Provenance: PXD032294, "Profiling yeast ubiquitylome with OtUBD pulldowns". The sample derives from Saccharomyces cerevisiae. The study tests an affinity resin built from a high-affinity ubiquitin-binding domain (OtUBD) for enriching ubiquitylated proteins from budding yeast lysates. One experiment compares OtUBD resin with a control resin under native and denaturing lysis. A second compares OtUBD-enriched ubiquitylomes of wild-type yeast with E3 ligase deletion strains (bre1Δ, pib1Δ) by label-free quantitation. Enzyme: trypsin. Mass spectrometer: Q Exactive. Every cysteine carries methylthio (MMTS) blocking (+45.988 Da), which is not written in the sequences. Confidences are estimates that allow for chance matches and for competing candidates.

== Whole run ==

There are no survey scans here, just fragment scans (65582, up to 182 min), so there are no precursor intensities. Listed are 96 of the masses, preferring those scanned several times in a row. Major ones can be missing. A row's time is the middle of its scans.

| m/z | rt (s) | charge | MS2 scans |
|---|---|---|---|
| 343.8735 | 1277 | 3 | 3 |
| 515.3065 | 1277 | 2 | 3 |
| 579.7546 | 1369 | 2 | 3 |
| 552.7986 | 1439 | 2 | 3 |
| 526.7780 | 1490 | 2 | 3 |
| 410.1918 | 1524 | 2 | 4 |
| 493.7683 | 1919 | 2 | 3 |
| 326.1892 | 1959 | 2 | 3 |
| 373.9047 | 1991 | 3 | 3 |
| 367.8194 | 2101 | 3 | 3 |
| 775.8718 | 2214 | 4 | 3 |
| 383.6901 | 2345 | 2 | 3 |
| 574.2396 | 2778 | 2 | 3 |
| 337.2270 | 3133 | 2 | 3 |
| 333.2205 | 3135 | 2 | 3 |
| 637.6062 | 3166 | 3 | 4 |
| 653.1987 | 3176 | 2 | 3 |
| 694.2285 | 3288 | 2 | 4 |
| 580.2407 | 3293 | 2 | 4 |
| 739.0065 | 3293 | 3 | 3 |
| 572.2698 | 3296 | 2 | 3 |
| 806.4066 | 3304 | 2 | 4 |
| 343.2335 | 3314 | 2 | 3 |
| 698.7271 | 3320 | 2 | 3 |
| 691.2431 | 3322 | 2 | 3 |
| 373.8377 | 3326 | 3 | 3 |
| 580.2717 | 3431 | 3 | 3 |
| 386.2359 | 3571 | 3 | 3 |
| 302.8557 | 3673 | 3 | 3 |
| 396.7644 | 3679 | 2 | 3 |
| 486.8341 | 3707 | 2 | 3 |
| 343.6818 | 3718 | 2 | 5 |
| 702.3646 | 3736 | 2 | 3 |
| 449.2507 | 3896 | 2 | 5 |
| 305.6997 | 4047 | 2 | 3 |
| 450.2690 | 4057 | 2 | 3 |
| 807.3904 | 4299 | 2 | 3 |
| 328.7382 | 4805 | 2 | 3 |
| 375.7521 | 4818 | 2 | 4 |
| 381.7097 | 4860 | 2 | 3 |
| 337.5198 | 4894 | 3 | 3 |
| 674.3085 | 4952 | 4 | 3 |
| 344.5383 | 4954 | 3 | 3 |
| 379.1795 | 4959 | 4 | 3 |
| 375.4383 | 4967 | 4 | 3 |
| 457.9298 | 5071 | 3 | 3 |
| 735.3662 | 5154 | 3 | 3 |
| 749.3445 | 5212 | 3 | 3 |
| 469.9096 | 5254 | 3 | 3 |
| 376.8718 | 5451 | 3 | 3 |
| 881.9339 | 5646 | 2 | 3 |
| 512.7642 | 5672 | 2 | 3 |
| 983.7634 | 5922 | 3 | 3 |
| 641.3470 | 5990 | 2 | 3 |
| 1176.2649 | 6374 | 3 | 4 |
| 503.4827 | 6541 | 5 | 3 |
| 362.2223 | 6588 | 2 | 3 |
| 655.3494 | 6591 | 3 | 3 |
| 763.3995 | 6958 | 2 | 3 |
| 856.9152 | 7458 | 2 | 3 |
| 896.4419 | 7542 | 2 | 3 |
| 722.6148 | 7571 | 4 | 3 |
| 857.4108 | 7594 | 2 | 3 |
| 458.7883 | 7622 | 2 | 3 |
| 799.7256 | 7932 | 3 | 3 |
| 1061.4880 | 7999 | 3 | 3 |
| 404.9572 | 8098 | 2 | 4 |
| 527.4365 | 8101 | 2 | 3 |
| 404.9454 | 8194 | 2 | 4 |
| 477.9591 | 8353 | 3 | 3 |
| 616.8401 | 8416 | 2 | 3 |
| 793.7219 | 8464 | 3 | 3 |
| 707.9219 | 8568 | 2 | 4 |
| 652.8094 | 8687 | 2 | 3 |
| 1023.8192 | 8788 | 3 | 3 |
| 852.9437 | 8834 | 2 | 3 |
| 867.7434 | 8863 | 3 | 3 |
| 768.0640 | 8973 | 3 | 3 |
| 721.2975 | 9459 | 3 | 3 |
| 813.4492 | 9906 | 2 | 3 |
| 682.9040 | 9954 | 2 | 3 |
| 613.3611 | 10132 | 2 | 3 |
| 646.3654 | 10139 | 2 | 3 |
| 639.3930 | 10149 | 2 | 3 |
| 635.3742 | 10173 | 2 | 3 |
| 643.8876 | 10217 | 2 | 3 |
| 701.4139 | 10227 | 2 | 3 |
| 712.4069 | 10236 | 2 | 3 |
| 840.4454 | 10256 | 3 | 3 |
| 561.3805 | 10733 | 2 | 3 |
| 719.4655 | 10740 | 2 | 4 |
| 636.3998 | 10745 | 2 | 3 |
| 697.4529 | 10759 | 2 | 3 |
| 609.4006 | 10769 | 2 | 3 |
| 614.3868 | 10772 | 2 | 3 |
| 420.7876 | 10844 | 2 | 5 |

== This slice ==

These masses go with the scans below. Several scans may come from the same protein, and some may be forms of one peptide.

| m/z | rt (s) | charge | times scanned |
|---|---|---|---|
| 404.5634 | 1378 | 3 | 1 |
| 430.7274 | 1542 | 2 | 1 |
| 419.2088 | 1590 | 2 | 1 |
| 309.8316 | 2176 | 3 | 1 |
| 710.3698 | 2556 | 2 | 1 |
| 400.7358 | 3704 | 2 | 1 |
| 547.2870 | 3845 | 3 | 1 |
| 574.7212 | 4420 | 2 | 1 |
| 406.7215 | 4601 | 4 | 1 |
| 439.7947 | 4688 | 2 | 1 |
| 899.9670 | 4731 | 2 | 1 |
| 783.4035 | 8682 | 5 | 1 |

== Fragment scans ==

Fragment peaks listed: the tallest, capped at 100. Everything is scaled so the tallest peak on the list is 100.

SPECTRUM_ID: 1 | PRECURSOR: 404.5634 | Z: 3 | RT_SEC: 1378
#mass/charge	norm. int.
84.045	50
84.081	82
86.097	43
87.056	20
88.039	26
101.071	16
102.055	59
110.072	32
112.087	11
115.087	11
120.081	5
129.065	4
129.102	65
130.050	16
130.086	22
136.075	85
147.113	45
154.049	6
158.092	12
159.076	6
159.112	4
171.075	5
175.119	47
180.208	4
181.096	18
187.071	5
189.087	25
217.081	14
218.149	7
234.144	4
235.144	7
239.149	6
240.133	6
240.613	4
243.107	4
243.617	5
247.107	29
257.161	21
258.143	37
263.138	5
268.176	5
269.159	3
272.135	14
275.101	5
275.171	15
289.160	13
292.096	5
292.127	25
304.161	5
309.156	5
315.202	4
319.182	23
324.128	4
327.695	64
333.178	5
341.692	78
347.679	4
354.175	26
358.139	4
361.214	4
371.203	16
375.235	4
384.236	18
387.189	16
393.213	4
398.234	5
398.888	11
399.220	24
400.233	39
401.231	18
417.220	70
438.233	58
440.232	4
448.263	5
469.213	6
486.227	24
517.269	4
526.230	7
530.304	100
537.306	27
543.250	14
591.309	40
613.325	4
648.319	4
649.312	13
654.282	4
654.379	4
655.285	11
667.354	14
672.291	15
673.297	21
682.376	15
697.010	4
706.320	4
Fragment annotation: y1 +R = 175.119; y2 +N = 289.160; y3 +Q = 417.220; y4 +L = 530.304; y5 +H = 667.354; b3 +KRY = 448.263; b5 +PH = 682.376; b5 2+ = 341.692; b6 2+ +L = 398.234; y1-NH3 = 158.092; y2-NH3 = 272.135; b2-NH3 = 268.176; b5-NH3 2+ = 333.178; a5 = 654.379; parent-NH3 3+ = 398.888; immonium Q-NH3 = 84.045; immonium K-NH3 = 84.081; immonium L/I = 86.097; immonium N = 87.056; immonium Q = 101.071; immonium H = 110.072; immonium R-NH3 = 112.087; immonium Y = 136.075
Putative IDs:
1. KRYPHLQNR - 99%
Source protein: DNA-directed RNA polymerase I subunit RPA135 (RPA135, P22138)
Probable second peptide in the scan: KGANDGEVYQK/3 at m/z 403.53, with y1 = 147.113; b3 = 257.161; y2 = 275.171; b4 = 371.203; y3 = 438.233; b5 = 486.227; b6 = 543.250; b7 = 672.291

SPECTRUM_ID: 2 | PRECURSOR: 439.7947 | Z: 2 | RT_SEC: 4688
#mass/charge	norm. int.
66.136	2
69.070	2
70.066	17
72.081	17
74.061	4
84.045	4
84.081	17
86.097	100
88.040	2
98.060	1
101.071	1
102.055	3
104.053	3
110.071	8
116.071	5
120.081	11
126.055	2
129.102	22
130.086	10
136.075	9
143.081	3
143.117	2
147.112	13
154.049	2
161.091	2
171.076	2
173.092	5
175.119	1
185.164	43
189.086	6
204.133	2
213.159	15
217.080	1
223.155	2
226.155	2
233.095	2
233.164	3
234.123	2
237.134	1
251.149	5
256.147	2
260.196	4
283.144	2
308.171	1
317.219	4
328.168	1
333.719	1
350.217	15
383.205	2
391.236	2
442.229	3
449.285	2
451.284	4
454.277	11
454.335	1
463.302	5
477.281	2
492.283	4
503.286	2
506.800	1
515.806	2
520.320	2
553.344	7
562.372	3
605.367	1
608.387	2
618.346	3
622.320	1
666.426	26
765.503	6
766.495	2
Fragment annotation: y1 +K = 147.112; y2 +G = 204.133; y3 +L = 317.219; y4 +H = 454.277; y5 +V = 553.344; y6 +L = 666.426; y6 2+ = 333.719; y7 +V = 765.503; b2 +IV = 213.159; b5 +LVH = 562.372; y1-H2O = 129.102; y1-NH3 = 130.086; a2 = 185.164; HL-CO internal = 223.155; VH internal = 237.134; HL internal = 251.149; HLG internal = 308.171; LVH internal = 350.217; VLVH internal = 449.285; LVHL internal = 463.302; immonium V = 72.081; immonium K-NH3 = 84.081; immonium L/I = 86.097; immonium H = 110.071
Putative IDs:
1. IVLVHLGK - 99%
Source protein: DNA-directed RNA polymerase I subunit RPA135 (RPA135, P22138)

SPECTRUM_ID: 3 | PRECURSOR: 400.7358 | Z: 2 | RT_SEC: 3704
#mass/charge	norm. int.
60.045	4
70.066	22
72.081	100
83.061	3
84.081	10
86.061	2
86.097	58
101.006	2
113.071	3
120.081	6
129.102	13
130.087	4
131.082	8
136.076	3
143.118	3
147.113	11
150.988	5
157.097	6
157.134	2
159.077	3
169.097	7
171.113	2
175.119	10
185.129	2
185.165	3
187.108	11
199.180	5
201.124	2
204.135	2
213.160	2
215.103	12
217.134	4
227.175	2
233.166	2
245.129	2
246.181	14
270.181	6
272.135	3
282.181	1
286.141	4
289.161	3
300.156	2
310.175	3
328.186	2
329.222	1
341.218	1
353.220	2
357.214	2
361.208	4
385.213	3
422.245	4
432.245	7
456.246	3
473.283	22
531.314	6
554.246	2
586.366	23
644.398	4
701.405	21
Fragment annotation: y1 +R = 175.119; y2 +N = 289.161; y4 +AL = 473.283; y5 +L = 586.366; b2 +VD = 215.103; b3 +L = 328.186; y2-NH3 = 272.135; b3-H2O = 310.175; a2 = 187.108; LA-CO internal = 157.134; LA internal = 185.129; DLA internal = 300.156; immonium V = 72.081; immonium L/I = 86.097
Putative IDs:
1. VDLALNR - 98%
Source protein: DNA-directed RNA polymerase I subunit RPA135 (RPA135, P22138)
Probable second peptide in the scan: VGLVADVK/2 at m/z 400.75, with y1 = 147.113; b2 = 157.097; y2 = 246.181; b3 = 270.181; y3 = 361.208; y4 = 432.245; y5 = 531.314; y6 = 644.398

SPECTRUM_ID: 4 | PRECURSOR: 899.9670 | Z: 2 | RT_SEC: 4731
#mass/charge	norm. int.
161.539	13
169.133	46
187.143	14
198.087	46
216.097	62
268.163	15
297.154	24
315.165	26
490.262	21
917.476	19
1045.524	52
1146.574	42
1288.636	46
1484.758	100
Fragment annotation: y4 = 490.262; y8 = 917.476; y10 +GA = 1045.524; y11 +T = 1146.574; y13 +AA = 1288.636; y15 +PV = 1484.758; b2 +NT = 216.097; b3 +V = 315.165; b2-H2O = 198.087; b3-H2O = 297.154; PVA internal = 268.163
Putative IDs:
1. NTVPVAATGAVNDVTNQK - 90%
Source protein: Myosin-3 (MYO3, A6ZZJ1)

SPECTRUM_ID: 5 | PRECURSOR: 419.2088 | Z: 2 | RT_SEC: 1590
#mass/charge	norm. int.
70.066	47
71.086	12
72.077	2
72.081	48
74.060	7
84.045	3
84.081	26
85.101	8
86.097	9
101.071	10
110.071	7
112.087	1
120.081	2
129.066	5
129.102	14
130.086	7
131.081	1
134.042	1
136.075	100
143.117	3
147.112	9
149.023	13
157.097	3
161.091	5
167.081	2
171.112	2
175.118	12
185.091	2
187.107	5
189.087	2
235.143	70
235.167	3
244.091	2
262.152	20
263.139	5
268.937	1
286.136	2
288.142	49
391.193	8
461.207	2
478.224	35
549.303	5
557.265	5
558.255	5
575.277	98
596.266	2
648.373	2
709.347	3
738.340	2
Fragment annotation: y1 +R = 175.118; y2 +S = 262.152; y3 +E = 391.193; y4 +S = 478.224; y5 +P = 575.277; y5 2+ = 288.142; y6 +Y = 738.340; b2 +VY = 263.139; y5-H2O = 557.265; b5-H2O = 558.255; a2 = 235.143; PS-CO internal = 157.097; PS-H2O internal = 167.081; PS internal = 185.091; immonium P = 70.066; immonium V = 72.081; immonium E-H2O = 84.045; immonium R-NH3 = 112.087; immonium Y = 136.075
Putative IDs:
1. VYPSESR - 99%
Source protein: DNA-directed RNA polymerase I subunit RPA135 (RPA135, P22138)

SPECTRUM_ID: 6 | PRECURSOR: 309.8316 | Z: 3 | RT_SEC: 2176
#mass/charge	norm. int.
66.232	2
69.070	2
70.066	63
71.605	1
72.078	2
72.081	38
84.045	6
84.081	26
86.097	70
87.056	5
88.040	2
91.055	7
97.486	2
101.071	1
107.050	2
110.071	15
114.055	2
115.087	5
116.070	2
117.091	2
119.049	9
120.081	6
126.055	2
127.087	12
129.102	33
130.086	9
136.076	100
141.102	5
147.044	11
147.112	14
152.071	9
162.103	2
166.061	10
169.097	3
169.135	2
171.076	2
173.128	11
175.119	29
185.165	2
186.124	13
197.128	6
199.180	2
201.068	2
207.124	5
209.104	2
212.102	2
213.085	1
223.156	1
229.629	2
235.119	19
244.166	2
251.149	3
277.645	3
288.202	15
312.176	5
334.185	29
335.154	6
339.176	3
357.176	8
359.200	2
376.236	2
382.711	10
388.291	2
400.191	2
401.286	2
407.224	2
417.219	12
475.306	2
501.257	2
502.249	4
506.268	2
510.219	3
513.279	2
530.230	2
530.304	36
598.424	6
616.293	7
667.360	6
Relative to scan 1, the neutral mass is about 284.20 Da lighter. Recurring here: that scan's y1, y3, y4 and y5.
Fragment annotation: y1 +R = 175.119; y3 +QN = 417.219; y4 +L = 530.304; y5 +H = 667.360; y5 2+ = 334.185; y6 2+ +P = 382.711; y3-NH3 = 400.191; y4-NH3 = 513.279; PH-CO internal = 207.124; HL-CO internal = 223.156; PH internal = 235.119; HL internal = 251.149; immonium P = 70.066; immonium Q-NH3 = 84.045; immonium L/I = 86.097; immonium N = 87.056; immonium Q = 101.071; immonium H = 110.071; immonium Y = 136.076
Putative IDs:
1. YPHLQNR - 98%
Source protein: DNA-directed RNA polymerase I subunit RPA135 (RPA135, P22138)

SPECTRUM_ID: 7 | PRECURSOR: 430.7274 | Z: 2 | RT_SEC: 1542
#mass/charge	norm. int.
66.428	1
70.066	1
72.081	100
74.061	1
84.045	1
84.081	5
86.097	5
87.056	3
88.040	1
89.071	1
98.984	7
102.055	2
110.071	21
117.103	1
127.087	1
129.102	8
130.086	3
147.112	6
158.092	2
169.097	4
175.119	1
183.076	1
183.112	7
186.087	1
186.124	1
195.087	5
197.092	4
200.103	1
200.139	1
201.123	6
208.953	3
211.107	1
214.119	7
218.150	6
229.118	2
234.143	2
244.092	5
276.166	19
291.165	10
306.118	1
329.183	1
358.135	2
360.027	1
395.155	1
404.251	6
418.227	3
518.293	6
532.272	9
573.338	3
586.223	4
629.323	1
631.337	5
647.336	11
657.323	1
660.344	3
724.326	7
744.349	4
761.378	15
Fragment annotation: y1 +K = 147.112; y2 +S = 234.143; y3 +G = 291.165; y4 +I = 404.251; y5 +N = 518.293; y6 +E = 647.336; y7 +N = 761.378; b2 +VN = 214.119; y1-H2O = 129.102; y1-NH3 = 130.086; y6-H2O = 629.323; y7-NH3 = 744.349; b2-NH3 = 197.092; a2 = 186.124; NE internal = 244.092; NEN internal = 358.135; immonium V = 72.081; immonium E-H2O = 84.045; immonium K-NH3 = 84.081; immonium L/I = 86.097; immonium N = 87.056; immonium E = 102.055
Putative IDs:
1. VNENIGSK - 99%
Source protein: DNA-directed RNA polymerase I subunit RPA135 (RPA135, P22138)

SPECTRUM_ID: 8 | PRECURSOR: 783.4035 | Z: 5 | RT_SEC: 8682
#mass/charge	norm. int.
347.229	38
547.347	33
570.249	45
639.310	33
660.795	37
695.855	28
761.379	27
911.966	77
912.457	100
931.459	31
Fragment annotation: y3 +SIK = 347.229; y5 +TV = 547.347; y16 2+ = 911.966; b11 2+ = 639.310; b12 2+ +I = 695.855; b16 2+ = 931.459
Putative IDs:
1. IKTYHSSEPAYIEEVNLIGDESNKFQELQTVSIK selected as M+3 - 55%
Source protein: DNA-directed RNA polymerase I subunit RPA135 (RPA135, P22138), if the peptide is right

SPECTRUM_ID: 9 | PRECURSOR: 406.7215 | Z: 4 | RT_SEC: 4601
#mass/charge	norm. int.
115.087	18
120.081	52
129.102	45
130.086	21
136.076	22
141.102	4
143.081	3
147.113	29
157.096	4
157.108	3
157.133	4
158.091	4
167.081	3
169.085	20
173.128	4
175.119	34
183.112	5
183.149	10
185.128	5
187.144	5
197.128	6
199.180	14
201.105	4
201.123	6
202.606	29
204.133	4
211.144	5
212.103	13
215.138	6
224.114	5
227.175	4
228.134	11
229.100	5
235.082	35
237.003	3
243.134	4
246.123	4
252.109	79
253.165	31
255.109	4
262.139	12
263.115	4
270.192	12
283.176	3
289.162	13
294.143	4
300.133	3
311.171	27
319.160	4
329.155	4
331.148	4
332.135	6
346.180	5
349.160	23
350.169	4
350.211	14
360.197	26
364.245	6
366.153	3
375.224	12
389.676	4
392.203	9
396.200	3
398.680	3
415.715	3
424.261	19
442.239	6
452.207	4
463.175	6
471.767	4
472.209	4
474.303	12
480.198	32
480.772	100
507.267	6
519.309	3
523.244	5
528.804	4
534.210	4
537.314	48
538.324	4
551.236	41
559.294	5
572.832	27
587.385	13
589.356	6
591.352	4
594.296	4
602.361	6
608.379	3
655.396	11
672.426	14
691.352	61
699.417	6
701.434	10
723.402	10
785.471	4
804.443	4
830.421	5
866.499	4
Fragment annotation: y1 +R = 175.119; y2 +N = 289.162; y3 +A = 360.197; y4 +F = 507.267; y5 +S = 594.296; y6 +P = 691.352; y6 2+ = 346.180; y8 2+ +IR = 480.772; y9 2+ +I = 537.314; y10 2+ +A = 572.832; b2 +NH = 252.109; b3 +P = 349.160; b4 +M = 480.198; b5 +A = 551.236; b10 2+ = 559.294; y1-H2O = 157.108; y1-NH3 = 158.091; y7-NH3 = 830.421; y7-NH3 2+ = 415.715; y8-H2O 2+ = 471.767; y9-NH3 2+ = 528.804; b2-NH3 = 235.082; b3-H2O = 331.148; b3-NH3 = 332.135; b4-NH3 = 463.175; b5-NH3 = 534.210; a2 = 224.114; a4 = 452.207; a5 = 523.244; AI-CO internal = 157.133; AI internal = 185.128; II-CO internal = 199.180; PM-CO internal = 201.105; II internal = 227.175; PM internal = 229.100; IR internal = 270.192; immonium F = 120.081
Putative IDs:
1. NHPMAIIRPSFANR - 90%
Source protein: DNA-directed RNA polymerase I subunit RPA135 (RPA135, P22138)

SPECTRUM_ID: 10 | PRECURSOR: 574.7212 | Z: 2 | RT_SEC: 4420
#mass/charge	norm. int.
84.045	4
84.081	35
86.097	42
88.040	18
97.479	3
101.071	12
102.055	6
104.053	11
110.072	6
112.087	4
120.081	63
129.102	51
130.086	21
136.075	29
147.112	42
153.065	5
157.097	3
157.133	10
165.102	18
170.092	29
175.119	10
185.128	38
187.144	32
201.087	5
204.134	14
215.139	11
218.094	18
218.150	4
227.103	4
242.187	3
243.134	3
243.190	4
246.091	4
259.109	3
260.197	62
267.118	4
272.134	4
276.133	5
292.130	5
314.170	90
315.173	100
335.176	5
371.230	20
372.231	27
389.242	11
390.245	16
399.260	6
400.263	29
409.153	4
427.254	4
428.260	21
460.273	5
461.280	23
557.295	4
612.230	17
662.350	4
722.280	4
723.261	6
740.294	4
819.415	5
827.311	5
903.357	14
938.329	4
Fragment annotation: y1 +K = 147.112; y2 +G = 204.134; y3 +M = 335.176; y5 +CQ = 612.230; y6 +Q = 740.294; y7 +Y = 903.357; b2 +NM = 246.091; b3 +Y = 409.153; y1-H2O = 129.102; y1-NH3 = 130.086; y6-NH3 = 723.261; a2 = 218.094; immonium Q-NH3 = 84.045; immonium K-NH3 = 84.081; immonium Q = 101.071; immonium M = 104.053; immonium Y = 136.075
Putative IDs:
1. NMYQCQMGK - 99%
Source protein: DNA-directed RNA polymerase I subunit RPA135 (RPA135, P22138)

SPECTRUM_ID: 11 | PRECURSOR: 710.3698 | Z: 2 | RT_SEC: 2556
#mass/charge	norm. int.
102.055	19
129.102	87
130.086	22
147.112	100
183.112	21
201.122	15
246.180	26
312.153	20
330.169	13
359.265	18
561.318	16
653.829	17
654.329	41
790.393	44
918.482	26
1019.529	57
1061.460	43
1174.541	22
Fragment annotation: y1 +K = 147.112; y2 +V = 246.180; y3 +L = 359.265; y5 +SD = 561.318; y7 +ND = 790.393; y8 +K = 918.482; y9 +T = 1019.529; y12 2+ +SEA = 653.829; b2 +LS = 201.122; b3 +E = 330.169; b10 = 1061.460; b11 +L = 1174.541; y1-H2O = 129.102; y1-NH3 = 130.086; b2-H2O = 183.112; b3-H2O = 312.153; immonium E = 102.055
Putative IDs:
1. LSEATKNDSDLVK - 99%
Source protein: Ceramide synthase LAC1 (LAC1, P28496)

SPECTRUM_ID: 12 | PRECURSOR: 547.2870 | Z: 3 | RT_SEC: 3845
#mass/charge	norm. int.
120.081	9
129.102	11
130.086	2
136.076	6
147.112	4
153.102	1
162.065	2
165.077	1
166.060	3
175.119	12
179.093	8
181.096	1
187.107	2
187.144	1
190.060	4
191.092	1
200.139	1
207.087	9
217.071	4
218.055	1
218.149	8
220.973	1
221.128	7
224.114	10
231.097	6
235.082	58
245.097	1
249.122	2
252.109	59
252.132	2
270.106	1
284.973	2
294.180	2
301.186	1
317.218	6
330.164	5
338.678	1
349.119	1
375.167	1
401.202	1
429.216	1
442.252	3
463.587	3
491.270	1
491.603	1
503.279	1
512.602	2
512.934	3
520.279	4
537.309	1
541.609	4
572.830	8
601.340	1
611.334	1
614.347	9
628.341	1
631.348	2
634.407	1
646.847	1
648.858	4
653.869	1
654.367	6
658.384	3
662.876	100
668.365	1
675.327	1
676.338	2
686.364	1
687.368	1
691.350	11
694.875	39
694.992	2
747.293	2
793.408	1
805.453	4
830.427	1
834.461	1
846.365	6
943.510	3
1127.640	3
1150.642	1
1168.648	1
Compared with scan 9, the neutral mass is about 15.98 Da heavier. Recurring here: that scan's b2, y1, y6, y9 2+ and y10 2+.
Fragment annotation: y1 +R = 175.119; y6 = 691.350; y9 2+ +IIR = 537.309; y10 2+ +A = 572.830; y12 2+ +PM[Oxidation] = 694.875; y12 3+ = 463.587; b2 +NH = 252.109; b7 = 793.408; y7-NH3 = 830.427; y8-NH3 = 943.510; y10-NH3 = 1127.640; y12-CH4SO 2+ = 662.876; y12-NH3 2+ = 686.364; b2-NH3 = 235.082; a2 = 224.114; parent-NH3 3+ = 541.609; PM[Oxidation] internal = 245.097; PM[Oxidation]AI internal = 429.216; immonium F = 120.081
Putative IDs:
1. NHPM[Oxidation]AIIRPSFANR - 99%
Source protein: DNA-directed RNA polymerase I subunit RPA135 (RPA135, P22138)

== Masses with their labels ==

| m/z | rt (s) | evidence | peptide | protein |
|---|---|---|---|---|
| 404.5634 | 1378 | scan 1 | KRYPHLQNR | RPA135 |
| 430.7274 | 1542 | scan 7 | VNENIGSK | RPA135 |
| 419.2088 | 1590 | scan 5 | VYPSESR | RPA135 |
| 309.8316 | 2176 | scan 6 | YPHLQNR | RPA135 |
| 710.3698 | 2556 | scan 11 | LSEATKNDSDLVK | LAC1 |
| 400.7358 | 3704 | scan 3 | VDLALNR | RPA135 |
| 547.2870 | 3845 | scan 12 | NHPM[Oxidation]AIIRPSFANR | RPA135 |
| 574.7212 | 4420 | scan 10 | NMYQCQMGK | RPA135 |
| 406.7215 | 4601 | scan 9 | NHPMAIIRPSFANR | RPA135 |
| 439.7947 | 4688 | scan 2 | IVLVHLGK | RPA135 |
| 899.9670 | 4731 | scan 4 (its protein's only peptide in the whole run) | NTVPVAATGAVNDVTNQK | MYO3 (rests on one peptide) |
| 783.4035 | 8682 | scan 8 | IKTYHSSEPAYIEEVNLIGDESNKFQELQTVSIK selected as M+3 (uncertain) | RPA135, if the peptide is right |

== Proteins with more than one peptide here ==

- Scans 1, 2, 3, 5, 6, 7, 9, 10 and 12: 8 peptides of DNA-directed RNA polymerase I subunit RPA135 (RPA135, P22138). These scans cover residues 121-127, 212-225, 315-323, 357-364, 453-460, 715-723 and 809-815 of its 1203 residues. Scan 8 may belong here too.